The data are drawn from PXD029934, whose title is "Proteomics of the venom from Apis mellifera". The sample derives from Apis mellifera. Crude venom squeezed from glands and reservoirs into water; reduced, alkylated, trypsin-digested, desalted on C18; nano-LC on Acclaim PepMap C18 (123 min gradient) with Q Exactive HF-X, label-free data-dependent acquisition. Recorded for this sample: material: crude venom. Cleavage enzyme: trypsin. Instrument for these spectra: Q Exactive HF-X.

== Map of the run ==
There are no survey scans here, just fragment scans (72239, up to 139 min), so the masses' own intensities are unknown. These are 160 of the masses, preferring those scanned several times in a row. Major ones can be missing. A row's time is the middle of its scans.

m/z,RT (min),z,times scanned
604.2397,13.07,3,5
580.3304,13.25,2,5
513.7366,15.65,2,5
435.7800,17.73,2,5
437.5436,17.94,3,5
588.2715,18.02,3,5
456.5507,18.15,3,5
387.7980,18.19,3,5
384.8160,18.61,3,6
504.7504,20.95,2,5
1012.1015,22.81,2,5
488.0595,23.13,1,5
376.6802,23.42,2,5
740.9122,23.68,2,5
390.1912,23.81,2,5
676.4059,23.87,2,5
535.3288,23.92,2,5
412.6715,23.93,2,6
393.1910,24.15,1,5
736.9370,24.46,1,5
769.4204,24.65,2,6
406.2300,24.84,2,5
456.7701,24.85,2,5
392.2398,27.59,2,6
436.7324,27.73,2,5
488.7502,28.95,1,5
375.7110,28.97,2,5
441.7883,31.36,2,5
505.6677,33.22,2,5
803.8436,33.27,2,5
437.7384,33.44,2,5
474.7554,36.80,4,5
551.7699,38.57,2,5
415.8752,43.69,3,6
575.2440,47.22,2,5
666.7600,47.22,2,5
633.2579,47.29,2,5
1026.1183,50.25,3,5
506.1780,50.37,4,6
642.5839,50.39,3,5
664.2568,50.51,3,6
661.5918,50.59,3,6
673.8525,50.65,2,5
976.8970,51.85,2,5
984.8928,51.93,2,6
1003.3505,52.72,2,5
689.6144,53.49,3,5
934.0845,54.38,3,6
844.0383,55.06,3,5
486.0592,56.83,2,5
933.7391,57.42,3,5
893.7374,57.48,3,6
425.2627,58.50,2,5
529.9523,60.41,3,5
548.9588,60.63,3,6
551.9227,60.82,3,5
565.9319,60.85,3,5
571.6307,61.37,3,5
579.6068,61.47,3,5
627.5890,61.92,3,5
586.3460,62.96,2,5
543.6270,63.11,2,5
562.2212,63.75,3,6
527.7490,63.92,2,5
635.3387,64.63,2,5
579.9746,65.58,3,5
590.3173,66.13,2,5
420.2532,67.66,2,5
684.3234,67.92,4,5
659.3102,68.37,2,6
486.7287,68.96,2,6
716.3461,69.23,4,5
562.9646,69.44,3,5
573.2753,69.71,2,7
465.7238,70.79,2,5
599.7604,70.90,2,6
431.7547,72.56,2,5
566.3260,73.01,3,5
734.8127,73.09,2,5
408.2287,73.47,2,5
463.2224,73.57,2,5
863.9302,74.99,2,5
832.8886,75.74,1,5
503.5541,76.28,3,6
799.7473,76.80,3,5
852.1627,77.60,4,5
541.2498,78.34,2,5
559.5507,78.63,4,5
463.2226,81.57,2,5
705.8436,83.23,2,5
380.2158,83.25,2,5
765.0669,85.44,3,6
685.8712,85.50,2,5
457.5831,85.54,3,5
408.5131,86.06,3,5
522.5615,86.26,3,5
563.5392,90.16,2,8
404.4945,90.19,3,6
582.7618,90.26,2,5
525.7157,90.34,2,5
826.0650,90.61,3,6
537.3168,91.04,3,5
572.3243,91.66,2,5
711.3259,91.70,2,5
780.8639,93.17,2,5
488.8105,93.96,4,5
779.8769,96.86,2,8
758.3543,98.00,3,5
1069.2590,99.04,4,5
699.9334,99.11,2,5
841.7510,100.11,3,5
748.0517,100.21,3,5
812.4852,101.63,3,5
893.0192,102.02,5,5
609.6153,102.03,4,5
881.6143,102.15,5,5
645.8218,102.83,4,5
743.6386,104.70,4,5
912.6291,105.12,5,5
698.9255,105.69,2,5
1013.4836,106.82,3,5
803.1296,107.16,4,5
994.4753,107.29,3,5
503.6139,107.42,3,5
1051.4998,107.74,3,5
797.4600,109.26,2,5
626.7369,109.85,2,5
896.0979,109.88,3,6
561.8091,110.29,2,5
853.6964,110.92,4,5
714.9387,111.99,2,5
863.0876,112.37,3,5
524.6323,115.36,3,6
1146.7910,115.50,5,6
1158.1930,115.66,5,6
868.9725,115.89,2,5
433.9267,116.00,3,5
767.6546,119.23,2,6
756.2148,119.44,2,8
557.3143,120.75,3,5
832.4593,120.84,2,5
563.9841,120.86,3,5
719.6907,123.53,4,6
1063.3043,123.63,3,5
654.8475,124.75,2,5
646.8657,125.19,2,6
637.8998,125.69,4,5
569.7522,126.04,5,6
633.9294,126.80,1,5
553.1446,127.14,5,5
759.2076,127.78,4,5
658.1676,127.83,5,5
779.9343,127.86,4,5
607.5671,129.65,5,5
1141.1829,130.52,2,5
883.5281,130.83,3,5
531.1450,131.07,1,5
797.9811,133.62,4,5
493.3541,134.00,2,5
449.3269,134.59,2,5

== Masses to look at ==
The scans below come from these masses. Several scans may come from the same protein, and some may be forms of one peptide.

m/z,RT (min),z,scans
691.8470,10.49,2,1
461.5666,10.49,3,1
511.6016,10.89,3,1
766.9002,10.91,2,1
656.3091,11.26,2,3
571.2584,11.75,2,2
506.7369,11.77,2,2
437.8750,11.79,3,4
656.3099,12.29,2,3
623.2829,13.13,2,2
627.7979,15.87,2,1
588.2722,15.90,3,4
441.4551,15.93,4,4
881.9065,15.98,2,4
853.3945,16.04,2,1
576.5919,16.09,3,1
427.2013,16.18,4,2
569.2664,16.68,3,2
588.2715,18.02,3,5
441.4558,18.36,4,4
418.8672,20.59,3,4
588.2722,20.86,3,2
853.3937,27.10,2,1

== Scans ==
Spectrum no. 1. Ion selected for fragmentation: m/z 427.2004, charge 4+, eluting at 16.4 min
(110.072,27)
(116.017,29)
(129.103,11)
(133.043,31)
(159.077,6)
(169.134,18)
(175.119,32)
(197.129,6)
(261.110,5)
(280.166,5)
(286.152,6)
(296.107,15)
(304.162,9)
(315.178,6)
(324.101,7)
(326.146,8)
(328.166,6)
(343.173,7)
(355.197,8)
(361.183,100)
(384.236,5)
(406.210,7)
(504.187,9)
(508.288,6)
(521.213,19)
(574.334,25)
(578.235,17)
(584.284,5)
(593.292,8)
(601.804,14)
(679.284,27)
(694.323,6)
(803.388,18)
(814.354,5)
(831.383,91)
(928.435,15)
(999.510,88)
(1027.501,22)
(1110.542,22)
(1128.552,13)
Peptide call: C(+57.02)YKLEHPVTGC(+57.02)GER 0.99
Protein: Phospholipase A2 (P00630)
Peak identities: immonium H (110.072); a1 (133.043); int TG (159.077); int PV-CO (169.134); y1 (175.119); int PV (197.129); y4++ (261.110); y2-H2O (286.152); a2 (296.107); y2 (304.162); b2 (324.101); b8+++ (343.173); int PVTG (355.197); y3 (361.183); y4-NH3 (504.187); int KLEH (508.288); y4 (521.213); y5 (578.235); b10-H2O++ (584.284); b10++ (593.292); y6 (679.284); b5 (694.323); a6 (803.388); b6-NH3 (814.354); b6 (831.383); b7 (928.435); a8 (999.510); b8 (1027.501); b9-H2O (1110.542); b9 (1128.552)

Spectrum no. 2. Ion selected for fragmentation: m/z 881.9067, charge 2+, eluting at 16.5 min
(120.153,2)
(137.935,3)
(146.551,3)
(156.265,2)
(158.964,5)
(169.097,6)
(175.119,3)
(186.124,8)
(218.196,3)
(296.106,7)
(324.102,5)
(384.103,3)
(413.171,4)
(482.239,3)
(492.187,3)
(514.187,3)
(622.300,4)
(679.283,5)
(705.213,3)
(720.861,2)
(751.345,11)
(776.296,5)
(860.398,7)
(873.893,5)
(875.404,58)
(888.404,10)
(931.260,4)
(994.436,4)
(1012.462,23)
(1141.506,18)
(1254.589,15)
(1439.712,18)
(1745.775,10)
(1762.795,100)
Compared with scan 1, this peptide measures about 57.03 Da heavier. Shared peaks include that scan's b2, y1 and y6. Moved by the same mass: scan 1's b5 to 751.345, b6 to 888.404.
Peptide call: C(+57.02)YK(+57.02)LEHPVTGC(+57.02)GER 0.90
Protein: Phospholipase A2 (P00630)
Peak identities: y1 (175.119); a2 (296.106); b2 (324.102); b3-NH3 (492.187); b4 (622.300); y6 (679.283); b5 (751.345); y8 (875.404); b6 (888.404); y9 (1012.462); y10 (1141.506); y11 (1254.589); y12 (1439.712); prec (1762.795)

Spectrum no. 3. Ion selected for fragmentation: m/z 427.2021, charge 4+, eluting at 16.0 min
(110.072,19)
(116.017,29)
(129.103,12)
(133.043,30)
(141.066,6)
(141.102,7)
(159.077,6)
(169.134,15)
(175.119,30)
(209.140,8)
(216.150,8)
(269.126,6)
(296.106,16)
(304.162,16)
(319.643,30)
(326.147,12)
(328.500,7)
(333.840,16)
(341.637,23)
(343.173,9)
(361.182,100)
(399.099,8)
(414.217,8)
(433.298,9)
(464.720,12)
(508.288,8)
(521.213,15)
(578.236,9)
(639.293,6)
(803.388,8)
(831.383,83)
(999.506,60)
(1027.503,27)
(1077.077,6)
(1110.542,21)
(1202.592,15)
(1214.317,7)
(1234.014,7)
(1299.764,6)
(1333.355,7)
The same precursor as scan 1 and at about the same time. Shared peaks include scan 1's b6, b8, b8+++, y1, y2, y3, y4 and y5.
Peptide call: C(+57.02)YKLEHPVTGC(+57.02)GER 0.99
Protein: Phospholipase A2 (P00630)
Peak identities: immonium H (110.072); a1 (133.043); int TG-H2O (141.066); int TG (159.077); y1 (175.119); a2 (296.106); y2 (304.162); b8+++ (343.173); y3 (361.182); b7++ (464.720); int KLEH (508.288); y4 (521.213); y5 (578.236); a6 (803.388); b6 (831.383); a8 (999.506); b8 (1027.503); b9-H2O (1110.542)

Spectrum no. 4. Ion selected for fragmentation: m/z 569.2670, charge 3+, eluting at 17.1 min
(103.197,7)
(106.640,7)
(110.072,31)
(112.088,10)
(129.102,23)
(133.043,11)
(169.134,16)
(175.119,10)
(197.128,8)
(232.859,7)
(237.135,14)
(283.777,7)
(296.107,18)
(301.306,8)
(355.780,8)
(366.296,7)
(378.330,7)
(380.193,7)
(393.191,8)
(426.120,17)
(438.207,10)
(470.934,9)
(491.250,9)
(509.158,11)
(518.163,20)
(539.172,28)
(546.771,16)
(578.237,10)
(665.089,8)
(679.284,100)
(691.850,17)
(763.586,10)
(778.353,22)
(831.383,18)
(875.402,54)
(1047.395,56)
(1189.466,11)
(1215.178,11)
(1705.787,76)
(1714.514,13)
Same neutral mass as scan 3, at another charge. Recurring here: that scan's b6, y1 and y5.
Peptide call: C(+57.02)YKLEHPVTGC(+57.02)GER 0.90
Protein: Phospholipase A2 (P00630)
Peak identities: immonium H (110.072); immonium R-NH3 (112.088); a1 (133.043); int PV-CO (169.134); y1 (175.119); int PV (197.128); a2 (296.107); int LEH (380.193); y8++ (438.207); y5 (578.237); y6 (679.284); y12++ (691.850); y7 (778.353); b6 (831.383); y8 (875.402); prec (1705.787)

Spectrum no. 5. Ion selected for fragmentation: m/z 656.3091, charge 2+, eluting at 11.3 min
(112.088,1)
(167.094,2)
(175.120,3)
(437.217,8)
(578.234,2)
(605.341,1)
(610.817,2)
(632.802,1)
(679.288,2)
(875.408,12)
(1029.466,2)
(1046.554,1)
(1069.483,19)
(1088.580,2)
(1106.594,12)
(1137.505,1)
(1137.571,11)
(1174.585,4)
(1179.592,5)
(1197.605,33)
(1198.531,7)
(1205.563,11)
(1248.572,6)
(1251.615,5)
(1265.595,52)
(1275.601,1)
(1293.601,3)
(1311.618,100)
Against scan 1, this peptide measures about 394.17 Da lighter. The peaks in common include scan 1's y1, y5 and y6. Moved by the same mass: scan 1's b6 to 437.217 (b3 here).
Peptide call: LEH(+57.02)PVTGC(+57.02)GER 0.85
Protein: Phospholipase A2 (P00630)
Peak identities: immonium R-NH3 (112.088); y1 (175.120); b3 (437.217); y5 (578.234); y6 (679.288); y8 (875.408); y9 (1069.483); b10 (1137.505); y10 (1198.531); prec (1311.618)

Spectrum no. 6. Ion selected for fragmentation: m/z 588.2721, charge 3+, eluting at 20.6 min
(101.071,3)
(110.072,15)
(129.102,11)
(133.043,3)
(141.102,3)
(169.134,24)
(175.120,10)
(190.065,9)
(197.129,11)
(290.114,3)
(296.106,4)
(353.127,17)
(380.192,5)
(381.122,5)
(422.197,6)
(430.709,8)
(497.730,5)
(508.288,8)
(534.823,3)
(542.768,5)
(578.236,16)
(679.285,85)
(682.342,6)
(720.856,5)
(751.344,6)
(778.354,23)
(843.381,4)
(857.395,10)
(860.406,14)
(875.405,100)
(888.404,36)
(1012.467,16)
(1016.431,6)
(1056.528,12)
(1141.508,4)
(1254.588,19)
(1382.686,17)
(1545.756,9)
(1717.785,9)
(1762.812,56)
Same neutral mass as scan 2, at another charge, but 4 min later. A modification may sit on another residue here, which would move the fragments between the two sites. Recurring here: scan 2's b5, b6, y1, y6, y8, y9, y10 and y11.
Peptide call: (+57.02)-C(+57.02)YKLEHPVTGC(+57.02)GER 0.90
Protein: Phospholipase A2 (P00630)
Peak identities: immonium H (110.072); immonium C(cam) (133.043); int PV-CO (169.134); y1 (175.120); a1 (190.065); int PV (197.129); a2 (353.127); int LEH (380.192); b2 (381.122); y9-H2O++ (497.730); int KLEH (508.288); b8++ (542.768); y5 (578.236); y6 (679.285); b5 (751.344); y7 (778.354); y8-H2O (857.395); a6 (860.406); y8 (875.405); b6 (888.404); y9 (1012.467); y10 (1141.508); y11 (1254.588); y12 (1382.686); y13 (1545.756); prec (1762.812)

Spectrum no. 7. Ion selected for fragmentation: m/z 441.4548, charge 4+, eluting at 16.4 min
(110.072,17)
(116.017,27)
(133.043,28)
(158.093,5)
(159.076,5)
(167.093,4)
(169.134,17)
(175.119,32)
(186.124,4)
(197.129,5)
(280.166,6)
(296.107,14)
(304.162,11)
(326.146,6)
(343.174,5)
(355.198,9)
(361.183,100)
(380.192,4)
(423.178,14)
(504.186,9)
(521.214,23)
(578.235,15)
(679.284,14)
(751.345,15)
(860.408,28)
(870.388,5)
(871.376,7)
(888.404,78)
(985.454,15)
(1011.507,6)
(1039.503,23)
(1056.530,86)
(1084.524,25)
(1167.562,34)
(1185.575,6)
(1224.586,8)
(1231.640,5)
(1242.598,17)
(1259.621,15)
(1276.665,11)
The same neutral mass as scan 6, in a different charge state, but 4 min earlier. Shared peaks include scan 6's b5, b6, y1, y5 and y6.
Peptide call: (+57.02)-C(+57.02)YKLEHPVTGC(+57.02)GER 0.60; else C(+57.02)YK(+57.02)LEHPVTGC(+57.02)GER 0.05; else C(+57.02)YKLE(+57.02)HPVTGC(+57.02)GER 0.05
Protein: Phospholipase A2 (P00630), if the peptide is right
Peak identities, taking the likeliest candidate: immonium H (110.072); immonium C(cam) (133.043); y1-NH3 (158.093); int TG (159.076); int PV-CO (169.134); y1 (175.119); int PV (197.129); y2 (304.162); y3-H2O (343.174); int PVTG (355.198); y3 (361.183); int LEH (380.192); y4-NH3 (504.186); y4 (521.214); y5 (578.235); y6 (679.284); b5 (751.345); a6 (860.408); b6-H2O (870.388); b6-NH3 (871.376); b6 (888.404); b7 (985.454); a8 (1056.530); b8 (1084.524); b9-H2O (1167.562); b9 (1185.575); b10-H2O (1224.586); b10 (1242.598)

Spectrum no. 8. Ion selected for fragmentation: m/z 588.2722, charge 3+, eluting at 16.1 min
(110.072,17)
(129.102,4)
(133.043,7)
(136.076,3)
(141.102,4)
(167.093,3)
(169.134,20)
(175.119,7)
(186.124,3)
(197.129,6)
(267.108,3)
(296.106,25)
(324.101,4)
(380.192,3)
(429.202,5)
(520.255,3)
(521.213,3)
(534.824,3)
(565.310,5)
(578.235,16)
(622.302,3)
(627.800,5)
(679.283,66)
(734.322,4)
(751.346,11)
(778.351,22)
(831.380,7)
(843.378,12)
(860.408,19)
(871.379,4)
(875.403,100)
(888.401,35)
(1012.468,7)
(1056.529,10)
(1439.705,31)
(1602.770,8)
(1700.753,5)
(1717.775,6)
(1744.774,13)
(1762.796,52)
The same precursor as scan 6, but 5 min earlier. A modification may sit on another residue here, which would move the fragments between the two sites. Shared peaks include that scan's b5, b6, y1, y5, y6, y7, y8 and y9.
Peptide call: C(+57.02)YK(+57.02)LEHPVTGC(+57.02)GER 0.85
Protein: Phospholipase A2 (P00630)
Peak identities: immonium H (110.072); a1 (133.043); immonium Y (136.076); int PV-CO (169.134); y1 (175.119); int PV (197.129); int EH (267.108); a2 (296.106); b2 (324.101); int LEH (380.192); y8-H2O++ (429.202); y4 (521.213); int K(+57.02)LEH (565.310); y5 (578.235); b4 (622.302); y11++ (627.800); y6 (679.283); b5-NH3 (734.322); b5 (751.346); y7 (778.351); a6 (860.408); b6-NH3 (871.379); y8 (875.403); b6 (888.401); y9 (1012.468); y12 (1439.705); y13 (1602.770); prec (1762.796)

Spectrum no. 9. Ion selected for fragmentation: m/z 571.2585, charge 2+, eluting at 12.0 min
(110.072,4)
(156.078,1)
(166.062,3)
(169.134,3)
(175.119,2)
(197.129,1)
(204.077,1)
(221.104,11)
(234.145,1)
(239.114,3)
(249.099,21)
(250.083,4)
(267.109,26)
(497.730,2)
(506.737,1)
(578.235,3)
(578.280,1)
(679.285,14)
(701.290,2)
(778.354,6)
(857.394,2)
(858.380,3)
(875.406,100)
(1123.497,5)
Relative to scan 5, the neutral mass is about 170.10 Da lighter. The peaks in common include scan 5's y1, y5, y6 and y8. Shifted by that mass: scan 5's b3 to 267.109 (b2 here).
Peptide call: EHPVTGC(+57.02)GER 0.99
Protein: Phospholipase A2 (P00630)
Peak identities: immonium H (110.072); int PV-CO (169.134); y1 (175.119); int PV (197.129); a2 (239.114); b2-H2O (249.099); b2 (267.109); y9-H2O++ (497.730); y9++ (506.737); y5 (578.235); y6 (679.285); y7 (778.354); y8-H2O (857.394); y8-NH3 (858.380); y8 (875.406)

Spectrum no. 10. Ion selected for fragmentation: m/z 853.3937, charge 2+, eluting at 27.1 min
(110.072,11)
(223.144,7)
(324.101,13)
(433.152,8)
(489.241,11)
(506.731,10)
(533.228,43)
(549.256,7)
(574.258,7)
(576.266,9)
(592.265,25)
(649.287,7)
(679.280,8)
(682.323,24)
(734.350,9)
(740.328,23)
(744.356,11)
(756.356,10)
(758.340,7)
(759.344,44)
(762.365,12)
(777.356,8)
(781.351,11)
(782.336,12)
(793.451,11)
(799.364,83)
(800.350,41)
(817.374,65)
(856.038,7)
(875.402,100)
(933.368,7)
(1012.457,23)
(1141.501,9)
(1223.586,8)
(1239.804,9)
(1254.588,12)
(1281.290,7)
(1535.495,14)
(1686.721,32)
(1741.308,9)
Compared with scan 6, the neutral mass is about 57.02 Da lighter. Recurring here: scan 6's y6, y8, y9, y10 and y11. Moved by the same mass: scan 6's b2 to 324.101.
Peptide call: C(+57.02)YKLEHPVTGC(+57.02)GER 0.90
Protein: Phospholipase A2 (P00630)
Peak identities: immonium H (110.072); b2 (324.101); y9++ (506.731); y6 (679.280); y8 (875.402); y9 (1012.457); y10 (1141.501); y11 (1254.588)

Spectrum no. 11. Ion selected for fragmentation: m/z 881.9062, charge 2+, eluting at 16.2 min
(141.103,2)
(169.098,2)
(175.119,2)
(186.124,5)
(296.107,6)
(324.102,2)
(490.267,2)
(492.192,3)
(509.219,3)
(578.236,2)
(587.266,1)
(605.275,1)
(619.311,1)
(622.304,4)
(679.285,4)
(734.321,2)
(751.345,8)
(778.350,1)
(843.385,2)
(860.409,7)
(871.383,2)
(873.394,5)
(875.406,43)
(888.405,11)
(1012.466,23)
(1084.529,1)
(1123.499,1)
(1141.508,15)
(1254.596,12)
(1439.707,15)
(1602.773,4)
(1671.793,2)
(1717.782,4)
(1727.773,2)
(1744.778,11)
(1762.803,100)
Same precursor as scan 2 and at about the same time. Recurring here: scan 2's b6, y1, y6, y8, y9, y10, y11 and y12.
Peptide call: C(+57.02)YK(+57.02)LEHPVTGC(+57.02)GER 0.90
Protein: Phospholipase A2 (P00630)
Peak identities: y1 (175.119); a2 (296.107); b2 (324.102); b3-NH3 (492.192); b3 (509.219); y5 (578.236); b4-NH3 (605.275); b4 (622.304); y6 (679.285); b5-NH3 (734.321); b5 (751.345); y7 (778.350); a6 (860.409); b6-NH3 (871.383); prec-NH3++ (873.394); y8 (875.406); b6 (888.405); y9 (1012.466); b8 (1084.529); y10-H2O (1123.499); y10 (1141.508); y11 (1254.596); y12 (1439.707); y13 (1602.773); prec (1762.803)

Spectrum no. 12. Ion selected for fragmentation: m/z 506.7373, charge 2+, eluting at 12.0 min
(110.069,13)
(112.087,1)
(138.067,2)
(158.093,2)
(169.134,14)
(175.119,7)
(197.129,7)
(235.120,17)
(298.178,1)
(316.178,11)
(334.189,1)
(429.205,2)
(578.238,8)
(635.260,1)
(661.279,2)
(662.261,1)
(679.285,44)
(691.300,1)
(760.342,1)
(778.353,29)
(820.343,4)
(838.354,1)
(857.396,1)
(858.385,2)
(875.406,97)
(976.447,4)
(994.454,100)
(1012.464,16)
Relative to scan 9, this peptide measures about 129.04 Da lighter. Recurring here: that scan's y1, y5, y6, y7 and y8.
Peptide call: HPVTGC(+57.02)GER 0.99
Protein: Phospholipase A2 (P00630)
Peak identities: immonium H (110.069); immonium R-NH3 (112.087); y1-NH3 (158.093); int PV-CO (169.134); y1 (175.119); int PV (197.129); b2 (235.120); int PVT (298.178); b3-H2O (316.178); b3 (334.189); y8-H2O++ (429.205); y5 (578.238); y6-H2O (661.279); y6-NH3 (662.261); y6 (679.285); b7-H2O (691.300); y7-H2O (760.342); y7 (778.353); b8-H2O (820.343); b8 (838.354); y8-H2O (857.396); y8-NH3 (858.385); y8 (875.406); prec (1012.464)

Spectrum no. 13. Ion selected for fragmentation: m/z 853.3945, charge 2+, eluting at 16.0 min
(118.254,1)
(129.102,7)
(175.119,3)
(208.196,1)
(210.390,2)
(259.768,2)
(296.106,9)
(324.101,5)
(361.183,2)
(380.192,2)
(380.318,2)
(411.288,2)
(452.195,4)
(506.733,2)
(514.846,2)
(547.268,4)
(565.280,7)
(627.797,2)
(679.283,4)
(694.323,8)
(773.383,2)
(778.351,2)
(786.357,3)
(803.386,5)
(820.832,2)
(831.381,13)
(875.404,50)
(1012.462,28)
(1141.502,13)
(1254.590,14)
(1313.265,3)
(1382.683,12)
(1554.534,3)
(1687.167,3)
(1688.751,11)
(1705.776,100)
Same precursor as scan 10, but 11 min earlier. The peaks in common include that scan's b2, y6, y8, y9, y9++, y10 and y11.
Peptide call: C(+57.02)YKLEHPVTGC(+57.02)GER 0.99
Protein: Phospholipase A2 (P00630)
Peak identities: y1 (175.119); a2 (296.106); b2 (324.101); y3 (361.183); int LEH (380.192); b3 (452.195); y9++ (506.733); b4-H2O (547.268); b4 (565.280); y11++ (627.797); y6 (679.283); b5 (694.323); y13++ (773.383); y7 (778.351); a6 (803.386); b6 (831.381); y8 (875.404); y9 (1012.462); y10 (1141.502); y11 (1254.590); y12 (1382.683); prec (1705.776)

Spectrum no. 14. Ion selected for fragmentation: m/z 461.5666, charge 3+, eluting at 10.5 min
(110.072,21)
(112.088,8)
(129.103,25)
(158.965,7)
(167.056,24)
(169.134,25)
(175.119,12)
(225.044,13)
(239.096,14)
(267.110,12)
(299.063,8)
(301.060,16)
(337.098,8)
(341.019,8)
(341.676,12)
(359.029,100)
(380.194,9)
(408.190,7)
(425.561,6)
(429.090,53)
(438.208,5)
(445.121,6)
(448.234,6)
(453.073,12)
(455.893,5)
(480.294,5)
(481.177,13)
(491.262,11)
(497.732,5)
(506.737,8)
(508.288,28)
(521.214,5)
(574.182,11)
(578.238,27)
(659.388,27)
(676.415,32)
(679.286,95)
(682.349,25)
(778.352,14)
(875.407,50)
Compared with scan 5, this peptide measures about 71.07 Da heavier. Shared peaks include scan 5's y1, y5, y6 and y8. Moved by the same mass: scan 5's b3 to 508.288 (b4 here).
Peptide call: KLEHPVTGC(+57.02)GER 0.99
Protein: Phospholipase A2 (P00630)
Peak identities: immonium H (110.072); immonium R-NH3 (112.088); y1 (175.119); int LEH (380.194); y8++ (438.208); prec-NH3+++ (455.893); a4 (480.294); b4-NH3 (491.262); y9-H2O++ (497.732); y9++ (506.737); b4 (508.288); y4 (521.214); y5 (578.238); y6 (679.286); y7 (778.352); y8 (875.407)

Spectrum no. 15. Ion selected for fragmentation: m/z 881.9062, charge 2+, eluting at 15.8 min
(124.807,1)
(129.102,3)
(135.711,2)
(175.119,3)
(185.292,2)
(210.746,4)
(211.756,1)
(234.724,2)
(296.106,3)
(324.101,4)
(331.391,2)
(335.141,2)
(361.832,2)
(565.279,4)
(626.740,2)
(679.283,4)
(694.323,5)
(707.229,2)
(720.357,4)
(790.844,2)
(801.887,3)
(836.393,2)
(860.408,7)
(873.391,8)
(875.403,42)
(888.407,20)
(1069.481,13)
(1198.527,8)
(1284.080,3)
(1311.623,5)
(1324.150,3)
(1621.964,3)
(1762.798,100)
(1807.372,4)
Same precursor as scan 11 and at about the same time. A modification may sit on another residue here, which would move the fragments between the two sites. The peaks in common include that scan's b2, b6, y1, y6 and y8.
Peptide call: C(+57.02)YKLEH(+57.02)PVTGC(+57.02)GER 0.90
Protein: Phospholipase A2 (P00630)
Peak identities: y1 (175.119); a2 (296.106); b2 (324.101); b4 (565.279); y6 (679.283); b5 (694.323); y12++ (720.357); y13++ (801.887); a6 (860.408); prec-NH3++ (873.391); y8 (875.403); b6 (888.407); y9 (1069.481); y10 (1198.527); y11 (1311.623); prec (1762.798)

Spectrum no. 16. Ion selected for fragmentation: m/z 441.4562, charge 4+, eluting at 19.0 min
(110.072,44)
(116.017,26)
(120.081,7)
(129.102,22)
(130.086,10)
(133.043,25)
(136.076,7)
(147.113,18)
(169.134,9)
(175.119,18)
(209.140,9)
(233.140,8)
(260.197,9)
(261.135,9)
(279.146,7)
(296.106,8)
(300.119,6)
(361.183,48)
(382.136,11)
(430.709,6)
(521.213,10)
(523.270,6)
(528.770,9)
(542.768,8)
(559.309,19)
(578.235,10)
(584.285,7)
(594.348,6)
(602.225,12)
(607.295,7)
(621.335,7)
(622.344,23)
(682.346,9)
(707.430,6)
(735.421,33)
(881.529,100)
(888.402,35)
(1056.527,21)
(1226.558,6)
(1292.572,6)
Peptide call: (+57.02)-C(+57.02)YKLEHPVTGC(+57.02)GER 0.20; else C(+57.02)YKLEH(+57.02)PVTGC(+57.02)GER 0.05; else C(+57.02)YK(+57.02)LEHPVTGC(+57.02)GER 0.05
Protein: Phospholipase A2 (P00630), if the peptide is right
Peak identities, taking the likeliest candidate: immonium H (110.072); immonium C(cam) (133.043); immonium Y (136.076); y1 (175.119); y3 (361.183); y4 (521.213); b8++ (542.768); y5 (578.235); b9-H2O++ (584.285); b6 (888.402)

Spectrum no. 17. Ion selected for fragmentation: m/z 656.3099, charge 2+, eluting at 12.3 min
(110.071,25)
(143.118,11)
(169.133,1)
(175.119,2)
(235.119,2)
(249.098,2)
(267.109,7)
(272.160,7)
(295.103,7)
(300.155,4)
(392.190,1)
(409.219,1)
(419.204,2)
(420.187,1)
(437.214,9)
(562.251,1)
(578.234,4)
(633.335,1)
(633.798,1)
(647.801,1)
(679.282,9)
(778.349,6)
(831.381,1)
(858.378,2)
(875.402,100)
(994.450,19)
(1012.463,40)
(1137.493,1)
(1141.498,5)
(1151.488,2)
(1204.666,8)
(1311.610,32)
The same precursor as scan 5. A modification may sit on another residue here, which would move the fragments between the two sites. The peaks in common include that scan's b3, b10, y1, y5, y6 and y8.
Peptide call: (+57.02)-LEHPVTGC(+57.02)GER 0.75; else LE(+57.02)HPVTGC(+57.02)GER 0.10
Protein: Phospholipase A2 (P00630)
Peak identities, taking the likeliest candidate: immonium H (110.071); a1 (143.118); y1 (175.119); int HP (235.119); int EH-H2O (249.098); int EH (267.109); a2 (272.160); b2 (300.155); a3 (409.219); b3-H2O (419.204); b3 (437.214); y10-H2O++ (562.251); y5 (578.234); b5 (633.335); prec-NH3++ (647.801); y6 (679.282); y7 (778.349); y8-NH3 (858.378); y8 (875.402); y9-H2O (994.450); y9 (1012.463); b10 (1137.493); y10 (1141.498); prec (1311.610)

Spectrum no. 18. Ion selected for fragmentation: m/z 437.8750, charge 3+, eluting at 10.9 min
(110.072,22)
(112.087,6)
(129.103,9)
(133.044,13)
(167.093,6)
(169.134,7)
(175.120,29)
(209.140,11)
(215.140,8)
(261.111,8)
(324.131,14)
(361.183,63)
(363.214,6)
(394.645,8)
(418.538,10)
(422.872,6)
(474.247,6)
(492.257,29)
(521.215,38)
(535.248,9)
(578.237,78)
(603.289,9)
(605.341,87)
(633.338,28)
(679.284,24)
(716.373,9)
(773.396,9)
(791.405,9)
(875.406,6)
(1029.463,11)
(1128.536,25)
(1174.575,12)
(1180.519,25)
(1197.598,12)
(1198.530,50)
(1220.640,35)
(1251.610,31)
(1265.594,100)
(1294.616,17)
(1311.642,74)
The same neutral mass as scan 5, in a different charge state and at about the same time. Recurring here: that scan's y1, y5, y6, y8 and y10.
Peptide call: LEH(+57.02)PVTGC(+57.02)GER 0.80
Protein: Phospholipase A2 (P00630), if the peptide is right
Peak identities: immonium H (110.072); immonium R-NH3 (112.087); immonium C(cam) (133.044); y1 (175.120); a2 (215.140); y4++ (261.111); int EH(+57.02) (324.131); y3 (361.183); int H(+57.02)PVT (492.257); y4 (521.215); y9++ (535.248); y5 (578.237); a5 (605.341); b5 (633.338); y6 (679.284); b6-H2O (716.373); b7-H2O (773.396); b7 (791.405); y8 (875.406); y10-H2O (1180.519); y10 (1198.530)

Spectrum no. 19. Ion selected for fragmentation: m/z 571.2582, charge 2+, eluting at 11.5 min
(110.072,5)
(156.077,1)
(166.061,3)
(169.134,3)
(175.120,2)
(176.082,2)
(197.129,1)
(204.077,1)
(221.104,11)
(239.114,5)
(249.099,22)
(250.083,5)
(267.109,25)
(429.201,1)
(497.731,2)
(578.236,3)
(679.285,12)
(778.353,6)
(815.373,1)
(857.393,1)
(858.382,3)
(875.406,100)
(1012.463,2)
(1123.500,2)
The same precursor as scan 9 and at about the same time. Shared peaks include scan 9's b2, y1, y5, y6, y7 and y8.
Peptide call: EHPVTGC(+57.02)GER 0.99
Protein: Phospholipase A2 (P00630)
Peak identities: immonium H (110.072); int PV-CO (169.134); y1 (175.120); int PV (197.129); a2 (239.114); b2-H2O (249.099); b2 (267.109); y8-H2O++ (429.201); y9-H2O++ (497.731); y5 (578.236); y6 (679.285); y7 (778.353); y8-H2O (857.393); y8-NH3 (858.382); y8 (875.406); y9 (1012.463)

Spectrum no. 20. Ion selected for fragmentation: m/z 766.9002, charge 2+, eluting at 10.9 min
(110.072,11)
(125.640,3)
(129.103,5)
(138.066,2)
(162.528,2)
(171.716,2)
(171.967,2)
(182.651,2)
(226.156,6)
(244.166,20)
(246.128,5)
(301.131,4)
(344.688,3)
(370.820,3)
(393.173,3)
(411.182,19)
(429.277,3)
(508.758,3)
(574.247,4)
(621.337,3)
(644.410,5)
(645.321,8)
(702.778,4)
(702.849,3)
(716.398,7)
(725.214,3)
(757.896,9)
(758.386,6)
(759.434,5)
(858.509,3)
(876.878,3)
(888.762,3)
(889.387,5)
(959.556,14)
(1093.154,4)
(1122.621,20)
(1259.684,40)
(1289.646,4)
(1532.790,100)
Peptide call: C(+57.02)LHYTVDKSK(+57.02)PK 0.60; else C(+57.02)LHYTVDK(+57.02)SKPK 0.10
Protein: Phospholipase A2 (P00630), if the peptide is right
Peak identities, taking the likeliest candidate: immonium H (110.072); y1-H2O (129.103); y2-H2O (226.156); y2 (244.166); a2 (246.128); int HY (301.131); b3-H2O (393.173); b3 (411.182); y3 (429.277); b4 (574.247); y10-H2O++ (621.337); y5 (644.410); b10++ (645.321); prec-H2O++ (757.896); prec-NH3++ (758.386); y6 (759.434); y7 (858.509); b7 (889.387); y8 (959.556); y9 (1122.621); y10 (1259.684); b10 (1289.646); prec (1532.790)

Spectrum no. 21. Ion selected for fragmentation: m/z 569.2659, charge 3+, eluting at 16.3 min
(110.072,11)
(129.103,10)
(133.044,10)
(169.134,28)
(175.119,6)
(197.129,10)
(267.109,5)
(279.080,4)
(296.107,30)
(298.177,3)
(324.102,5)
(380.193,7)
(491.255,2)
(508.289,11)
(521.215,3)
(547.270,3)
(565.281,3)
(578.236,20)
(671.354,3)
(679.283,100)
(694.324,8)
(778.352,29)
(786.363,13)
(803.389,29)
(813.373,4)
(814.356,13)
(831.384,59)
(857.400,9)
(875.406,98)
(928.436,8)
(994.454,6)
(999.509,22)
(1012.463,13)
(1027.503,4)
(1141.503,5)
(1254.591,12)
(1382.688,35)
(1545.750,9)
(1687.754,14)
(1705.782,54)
The same neutral mass as scan 13, at another charge and at about the same time. Shared peaks include that scan's y1, y6, y7, y8, y9, y10, y11 and y12.
Peptide call: C(+57.02)YKLEHPVTGC(+57.02)GER 0.99
Protein: Phospholipase A2 (P00630)
Peak identities: immonium H (110.072); a1 (133.044); int PV-CO (169.134); y1 (175.119); int PV (197.129); int EH (267.109); a2 (296.107); int PVT (298.177); b2 (324.102); int LEH (380.193); int KLEH (508.289); y4 (521.215); b4-H2O (547.270); b4 (565.281); y5 (578.236); y6 (679.283); b5 (694.324); y7 (778.352); a6 (803.389); b6-H2O (813.373); b6-NH3 (814.356); b6 (831.384); y8-H2O (857.400); y8 (875.406); b7 (928.436); y9-H2O (994.454); a8 (999.509); y9 (1012.463); b8 (1027.503); y10 (1141.503); y11 (1254.591); y12 (1382.688); y13 (1545.750); prec (1705.782)

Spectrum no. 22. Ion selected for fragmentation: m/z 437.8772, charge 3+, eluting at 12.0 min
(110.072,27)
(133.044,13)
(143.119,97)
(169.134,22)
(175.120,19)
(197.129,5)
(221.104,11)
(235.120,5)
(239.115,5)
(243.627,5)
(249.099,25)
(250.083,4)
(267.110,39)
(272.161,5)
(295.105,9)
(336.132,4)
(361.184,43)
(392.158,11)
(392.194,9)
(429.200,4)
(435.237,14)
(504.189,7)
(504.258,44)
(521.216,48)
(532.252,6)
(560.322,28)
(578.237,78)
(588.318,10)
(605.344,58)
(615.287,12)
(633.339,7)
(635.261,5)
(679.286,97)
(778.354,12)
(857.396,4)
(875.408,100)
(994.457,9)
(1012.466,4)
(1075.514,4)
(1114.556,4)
The same neutral mass as scan 5, at another charge. A modification may sit on another residue here, which would move the fragments between the two sites. Shared peaks include that scan's y1, y5, y6 and y8.
Peptide call: (+57.02)-LEHPVTGC(+57.02)GER 0.55; else LE(+57.02)HPVTGC(+57.02)GER 0.10; else LEH(+57.02)PVTGC(+57.02)GER 0.05
Protein: Phospholipase A2 (P00630), if the peptide is right
Peak identities, taking the likeliest candidate: immonium H (110.072); immonium C(cam) (133.044); a1 (143.119); int PV-CO (169.134); y1 (175.120); int PV (197.129); int HP (235.120); int EH-CO (239.115); int EH-H2O (249.099); int EH (267.110); a2 (272.161); y3 (361.184); y8-H2O++ (429.200); int HPVT (435.237); y4-NH3 (504.189); y4 (521.216); y5 (578.237); a5 (605.344); b5 (633.339); y6 (679.286); y7 (778.354); y8-H2O (857.396); y8 (875.408); y9-H2O (994.457); y9 (1012.466)

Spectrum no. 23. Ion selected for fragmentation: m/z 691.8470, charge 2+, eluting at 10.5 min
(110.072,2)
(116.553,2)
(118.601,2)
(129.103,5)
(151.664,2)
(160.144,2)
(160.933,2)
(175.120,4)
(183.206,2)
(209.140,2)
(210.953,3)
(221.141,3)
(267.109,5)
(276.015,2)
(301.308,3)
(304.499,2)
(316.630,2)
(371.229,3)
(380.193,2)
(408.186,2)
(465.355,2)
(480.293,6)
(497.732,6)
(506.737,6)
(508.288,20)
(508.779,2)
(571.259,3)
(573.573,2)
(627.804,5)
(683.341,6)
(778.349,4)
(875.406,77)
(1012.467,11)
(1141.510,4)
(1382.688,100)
The same neutral mass as scan 14, at another charge and at about the same time. The peaks in common include that scan's b4, y1, y7, y8 and y9++.
Peptide call: KLEHPVTGC(+57.02)GER 0.99
Protein: Phospholipase A2 (P00630)
Peak identities: immonium H (110.072); y1 (175.120); int EH (267.109); b3 (371.229); int LEH (380.193); a4 (480.293); y9-H2O++ (497.732); y9++ (506.737); b4 (508.288); y10++ (571.259); y11++ (627.804); prec-NH3++ (683.341); y7 (778.349); y8 (875.406); y9 (1012.467); y10 (1141.510); prec (1382.688)

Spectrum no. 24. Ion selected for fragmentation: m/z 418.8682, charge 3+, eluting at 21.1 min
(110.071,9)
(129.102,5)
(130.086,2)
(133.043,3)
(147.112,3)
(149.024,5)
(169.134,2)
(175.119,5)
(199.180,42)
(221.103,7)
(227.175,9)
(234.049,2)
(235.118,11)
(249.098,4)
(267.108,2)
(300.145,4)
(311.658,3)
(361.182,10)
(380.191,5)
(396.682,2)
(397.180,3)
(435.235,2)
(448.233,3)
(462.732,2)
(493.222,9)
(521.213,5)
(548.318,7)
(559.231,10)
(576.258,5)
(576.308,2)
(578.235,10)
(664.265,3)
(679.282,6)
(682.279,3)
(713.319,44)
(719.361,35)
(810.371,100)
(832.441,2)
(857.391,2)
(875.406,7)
Relative to scan 5, this peptide measures about 57.02 Da lighter. Recurring here: that scan's y1, y5, y6 and y8. Shifted by that mass: scan 5's b3 to 380.191.
Peptide call: LEHPVTGC(+57.02)GER 0.99
Protein: Phospholipase A2 (P00630)
Peak identities: immonium H (110.071); immonium C(cam) (133.043); y1 (175.119); y3 (361.182); b3 (380.191); y4 (521.213); a5 (548.318); b5 (576.308); y5 (578.235); y6 (679.282); y8-H2O (857.391); y8 (875.406)

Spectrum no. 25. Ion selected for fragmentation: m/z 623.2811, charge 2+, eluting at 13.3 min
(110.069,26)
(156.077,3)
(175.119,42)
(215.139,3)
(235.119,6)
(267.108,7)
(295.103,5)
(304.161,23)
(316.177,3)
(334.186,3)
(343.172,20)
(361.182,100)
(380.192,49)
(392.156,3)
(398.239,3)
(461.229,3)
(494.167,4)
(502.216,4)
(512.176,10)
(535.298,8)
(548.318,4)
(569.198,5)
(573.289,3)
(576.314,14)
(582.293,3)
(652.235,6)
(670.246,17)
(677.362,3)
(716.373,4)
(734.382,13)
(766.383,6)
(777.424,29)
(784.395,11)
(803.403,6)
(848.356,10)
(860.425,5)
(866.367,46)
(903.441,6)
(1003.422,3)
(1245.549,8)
Relative to scan 24, this peptide measures about 9.04 Da lighter. Shared peaks include scan 24's b3, b5, y1 and y3. Moved by the same mass: that scan's y4 to 512.176, y5 to 569.198, y6 to 670.246, y8 to 866.367.
Peptide call: LEHPVTGC(+47.98)GER 0.90
Protein: Phospholipase A2 (P00630)
Peak identities: immonium H (110.069); y1 (175.119); a2 (215.139); int HP (235.119); int EH (267.108); y2 (304.161); int HPV (334.186); y3-H2O (343.172); y3 (361.182); b3 (380.192); y4-H2O (494.167); y9++ (502.216); y4 (512.176); a5 (548.318); y5 (569.198); b5 (576.314); y6-H2O (652.235); y6 (670.246); b6 (677.362); b7-H2O (716.373); b7 (734.382); y8-H2O (848.356); y8 (866.367); y9 (1003.422); prec (1245.549)

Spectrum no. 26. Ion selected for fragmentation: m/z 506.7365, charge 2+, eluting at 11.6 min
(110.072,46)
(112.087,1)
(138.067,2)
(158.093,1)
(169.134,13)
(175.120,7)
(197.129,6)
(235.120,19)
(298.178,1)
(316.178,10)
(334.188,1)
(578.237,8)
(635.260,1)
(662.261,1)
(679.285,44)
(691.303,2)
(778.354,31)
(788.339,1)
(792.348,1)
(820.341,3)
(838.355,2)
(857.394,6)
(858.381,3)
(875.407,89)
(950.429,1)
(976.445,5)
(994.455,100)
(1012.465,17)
The same precursor as scan 12 and at about the same time. Recurring here: scan 12's b2, b3, b8, y1, y5, y6, y7 and y8.
Peptide call: HPVTGC(+57.02)GER 0.99
Protein: Phospholipase A2 (P00630)
Peak identities: immonium H (110.072); immonium R-NH3 (112.087); y1-NH3 (158.093); int PV-CO (169.134); y1 (175.120); int PV (197.129); b2 (235.120); int PVT (298.178); b3-H2O (316.178); b3 (334.188); y5 (578.237); y6-NH3 (662.261); y6 (679.285); b7-H2O (691.303); y7 (778.354); b8-H2O (820.341); b8 (838.355); y8-H2O (857.394); y8-NH3 (858.381); y8 (875.407); prec (1012.465)

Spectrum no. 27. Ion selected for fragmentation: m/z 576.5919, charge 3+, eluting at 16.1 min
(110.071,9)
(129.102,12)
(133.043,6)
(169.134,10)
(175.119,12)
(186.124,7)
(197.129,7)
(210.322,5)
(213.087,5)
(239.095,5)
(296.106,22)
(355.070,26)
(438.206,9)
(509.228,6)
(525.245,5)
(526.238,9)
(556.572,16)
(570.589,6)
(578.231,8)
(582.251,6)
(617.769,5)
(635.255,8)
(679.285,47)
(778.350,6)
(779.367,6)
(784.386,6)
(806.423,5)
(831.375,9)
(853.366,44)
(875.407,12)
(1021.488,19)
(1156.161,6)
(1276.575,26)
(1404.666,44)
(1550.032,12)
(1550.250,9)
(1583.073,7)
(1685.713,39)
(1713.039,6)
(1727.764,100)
Relative to scan 3, the neutral mass is about 21.97 Da heavier. The peaks in common include that scan's y1 and y5. Moved by the same mass: that scan's b6 to 853.366.
Peptide call: C(+57.02)YKLEHPVTGC(+57.02)GER with a sodium ion in place of a proton (+21.982 Da); the site is not settled 0.90
Protein: Phospholipase A2 (P00630)
Peak identities: immonium H (110.071); a1 (133.043); int PV-CO (169.134); y1 (175.119); int PV (197.129); a2 (296.106); y8++ (438.206); b8++ (525.245); prec-H2O+++ (570.589); y5 (578.231); y10++ (582.251); y6 (679.285); y7 (778.350); b6 (853.366); y8 (875.407); y11 (1276.575); y12 (1404.666); prec (1727.764)

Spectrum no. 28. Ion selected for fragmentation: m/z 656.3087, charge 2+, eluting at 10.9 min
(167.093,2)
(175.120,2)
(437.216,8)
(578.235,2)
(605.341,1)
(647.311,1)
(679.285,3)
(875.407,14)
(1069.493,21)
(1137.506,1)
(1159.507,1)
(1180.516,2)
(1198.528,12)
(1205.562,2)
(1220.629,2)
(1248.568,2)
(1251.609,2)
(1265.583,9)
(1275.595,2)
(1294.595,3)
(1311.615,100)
Same precursor as scan 5 and at about the same time. The peaks in common include that scan's b3, b10, y1, y5, y6, y8, y9 and y10.
Peptide call: LEH(+57.02)PVTGC(+57.02)GER 0.85
Protein: Phospholipase A2 (P00630)
Peak identities: y1 (175.120); b3 (437.216); y5 (578.235); prec-H2O++ (647.311); y6 (679.285); y8 (875.407); y9 (1069.493); b10 (1137.506); y10-H2O (1180.516); y10 (1198.528); prec (1311.615)

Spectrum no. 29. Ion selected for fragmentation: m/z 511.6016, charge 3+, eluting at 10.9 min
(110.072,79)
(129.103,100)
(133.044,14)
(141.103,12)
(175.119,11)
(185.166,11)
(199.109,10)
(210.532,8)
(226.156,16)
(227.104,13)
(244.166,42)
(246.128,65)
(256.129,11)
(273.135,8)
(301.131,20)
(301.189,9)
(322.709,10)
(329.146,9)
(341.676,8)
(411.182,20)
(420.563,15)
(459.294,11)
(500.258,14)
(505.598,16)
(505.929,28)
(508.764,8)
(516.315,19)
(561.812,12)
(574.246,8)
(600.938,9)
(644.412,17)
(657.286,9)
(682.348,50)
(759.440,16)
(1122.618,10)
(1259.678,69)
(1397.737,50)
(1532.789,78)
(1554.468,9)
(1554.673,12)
Peptide call: C(+57.02)LHYTVDKSK(+57.02)PK 0.50; else C(+57.02)LHYTVDK(+57.02)SKPK 0.20
Protein: Phospholipase A2 (P00630), if the peptide is right
Peak identities, taking the likeliest candidate: immonium H (110.072); y1-H2O (129.103); a1 (133.044); y2-H2O (226.156); y2 (244.166); a2 (246.128); int HY-CO (273.135); int HY (301.131); y5++ (322.709); b5-H2O++ (329.146); b3 (411.182); y10+++ (420.563); prec-H2O+++ (505.598); prec-NH3+++ (505.929); y4 (516.315); y9++ (561.812); b4 (574.246); y5 (644.412); b5-H2O (657.286); y6 (759.440); y9 (1122.618); y10 (1259.678); prec (1532.789)

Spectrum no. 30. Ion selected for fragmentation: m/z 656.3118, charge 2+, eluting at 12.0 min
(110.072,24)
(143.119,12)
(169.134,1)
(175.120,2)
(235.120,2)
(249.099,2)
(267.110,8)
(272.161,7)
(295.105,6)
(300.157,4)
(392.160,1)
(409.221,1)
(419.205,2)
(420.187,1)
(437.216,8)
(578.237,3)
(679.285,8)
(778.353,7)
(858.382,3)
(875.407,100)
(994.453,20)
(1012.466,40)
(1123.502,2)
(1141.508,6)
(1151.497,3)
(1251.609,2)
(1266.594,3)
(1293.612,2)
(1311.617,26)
Same precursor as scan 5. A modification may sit on another residue here, which would move the fragments between the two sites. The peaks in common include that scan's b3, y1, y5, y6 and y8.
Peptide call: (+57.02)-LEHPVTGC(+57.02)GER 0.85
Protein: Phospholipase A2 (P00630)
Peak identities: immonium H (110.072); a1 (143.119); y1 (175.120); int HP (235.120); int EH-H2O (249.099); int EH (267.110); a2 (272.161); b2 (300.157); a3 (409.221); b3-H2O (419.205); b3 (437.216); y5 (578.237); y6 (679.285); y7 (778.353); y8-NH3 (858.382); y8 (875.407); y9-H2O (994.453); y9 (1012.466); y10-H2O (1123.502); y10 (1141.508); prec (1311.617)

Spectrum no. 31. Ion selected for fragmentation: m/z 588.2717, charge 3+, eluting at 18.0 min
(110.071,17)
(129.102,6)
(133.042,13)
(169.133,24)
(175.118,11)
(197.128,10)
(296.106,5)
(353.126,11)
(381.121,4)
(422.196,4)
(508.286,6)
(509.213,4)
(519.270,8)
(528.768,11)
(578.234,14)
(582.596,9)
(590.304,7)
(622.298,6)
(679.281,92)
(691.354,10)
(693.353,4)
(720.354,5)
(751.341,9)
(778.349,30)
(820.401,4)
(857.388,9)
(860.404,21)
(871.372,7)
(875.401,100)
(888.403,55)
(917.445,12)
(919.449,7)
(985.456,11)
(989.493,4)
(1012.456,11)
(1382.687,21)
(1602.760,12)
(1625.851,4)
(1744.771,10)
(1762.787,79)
The same precursor as scan 6, but 3 min earlier. Recurring here: scan 6's b6, y1, y5, y6, y7, y8, y9 and y12.
Peptide call: (+57.02)-C(+57.02)YKLEHPVTGC(+57.02)GER 0.65; else C(+57.02)YK(+57.02)LEHPVTGC(+57.02)GER 0.10
Protein: Phospholipase A2 (P00630), if the peptide is right
Peak identities, taking the likeliest candidate: immonium H (110.071); immonium C(cam) (133.042); int PV-CO (169.133); y1 (175.118); int PV (197.128); a2 (353.126); b2 (381.121); int KLEH (508.286); b3 (509.213); y5 (578.234); prec-NH3+++ (582.596); b4 (622.298); y6 (679.281); b5 (751.341); y7 (778.349); y8-H2O (857.388); a6 (860.404); b6-NH3 (871.372); y8 (875.401); b6 (888.403); b7 (985.456); y9 (1012.456); y12 (1382.687); prec (1762.787)

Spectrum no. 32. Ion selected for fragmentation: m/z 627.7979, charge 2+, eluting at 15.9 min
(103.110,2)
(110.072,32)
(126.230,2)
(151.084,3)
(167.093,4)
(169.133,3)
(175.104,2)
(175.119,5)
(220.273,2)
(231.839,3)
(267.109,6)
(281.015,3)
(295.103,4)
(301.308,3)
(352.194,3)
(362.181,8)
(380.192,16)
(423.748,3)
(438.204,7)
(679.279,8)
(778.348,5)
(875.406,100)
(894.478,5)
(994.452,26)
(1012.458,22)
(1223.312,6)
The same neutral mass as scan 24, in a different charge state, but 5 min earlier. The peaks in common include that scan's b3, y1, y6 and y8.
Peptide call: LEHPVTGC(+57.02)GER 0.99
Protein: Phospholipase A2 (P00630)
Peak identities: immonium H (110.072); y1 (175.119); int EH (267.109); a3 (352.194); b3-H2O (362.181); b3 (380.192); y8++ (438.204); y6 (679.279); y7 (778.348); y8 (875.406); y9-H2O (994.452); y9 (1012.458)

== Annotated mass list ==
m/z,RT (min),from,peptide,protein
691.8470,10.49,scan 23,KLEHPVTGC(+57.02)GER,Phospholipase A2 (P00630)
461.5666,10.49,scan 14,KLEHPVTGC(+57.02)GER,Phospholipase A2 (P00630)
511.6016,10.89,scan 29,C(+57.02)LHYTVDKSK(+57.02)PK (uncertain),"Phospholipase A2 (P00630), if the peptide is right"
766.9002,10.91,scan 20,C(+57.02)LHYTVDKSK(+57.02)PK (uncertain),"Phospholipase A2 (P00630), if the peptide is right"
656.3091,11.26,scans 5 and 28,LEH(+57.02)PVTGC(+57.02)GER,Phospholipase A2 (P00630)
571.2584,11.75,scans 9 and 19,EHPVTGC(+57.02)GER,Phospholipase A2 (P00630)
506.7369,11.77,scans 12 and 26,HPVTGC(+57.02)GER,Phospholipase A2 (P00630)
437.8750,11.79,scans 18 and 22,LEH(+57.02)PVTGC(+57.02)GER (uncertain),"Phospholipase A2 (P00630), if the peptide is right"
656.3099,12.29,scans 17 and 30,(+57.02)-LEHPVTGC(+57.02)GER,Phospholipase A2 (P00630)
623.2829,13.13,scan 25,LEHPVTGC(+47.98)GER,Phospholipase A2 (P00630)
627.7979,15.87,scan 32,LEHPVTGC(+57.02)GER,Phospholipase A2 (P00630)
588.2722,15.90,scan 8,C(+57.02)YK(+57.02)LEHPVTGC(+57.02)GER,Phospholipase A2 (P00630)
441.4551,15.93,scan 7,(+57.02)-C(+57.02)YKLEHPVTGC(+57.02)GER (uncertain),"Phospholipase A2 (P00630), if the peptide is right"
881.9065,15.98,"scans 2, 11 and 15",C(+57.02)YKLEH(+57.02)PVTGC(+57.02)GER,Phospholipase A2 (P00630)
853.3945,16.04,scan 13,C(+57.02)YKLEHPVTGC(+57.02)GER,Phospholipase A2 (P00630)
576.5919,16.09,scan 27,"C(+57.02)YKLEHPVTGC(+57.02)GER, carrying a sodium ion in place of a proton (+21.982 Da) at an undetermined site",Phospholipase A2 (P00630)
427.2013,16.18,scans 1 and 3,C(+57.02)YKLEHPVTGC(+57.02)GER,Phospholipase A2 (P00630)
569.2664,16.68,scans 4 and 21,C(+57.02)YKLEHPVTGC(+57.02)GER,Phospholipase A2 (P00630)
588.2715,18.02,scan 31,(+57.02)-C(+57.02)YKLEHPVTGC(+57.02)GER (uncertain),"Phospholipase A2 (P00630), if the peptide is right"
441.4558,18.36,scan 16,(+57.02)-C(+57.02)YKLEHPVTGC(+57.02)GER (only a guess),"Phospholipase A2 (P00630), if the peptide is right"
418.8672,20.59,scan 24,LEHPVTGC(+57.02)GER,Phospholipase A2 (P00630)
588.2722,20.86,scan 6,(+57.02)-C(+57.02)YKLEHPVTGC(+57.02)GER,Phospholipase A2 (P00630)
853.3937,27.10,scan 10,C(+57.02)YKLEHPVTGC(+57.02)GER,Phospholipase A2 (P00630)

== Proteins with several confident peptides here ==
- Scans 1, 2, 3, 4, 5, 6, 8, 9, 10, 11, 12, 13, 14, 15, 17, 19, 21, 23, 24, 25, 26, 27, 28, 30 and 32: 5 peptides of Phospholipase A2 (P00630). These scans cover residues 128-141 of its 167 residues. Scans 7, 16, 18, 20, 22, 29 and 31 may belong here too.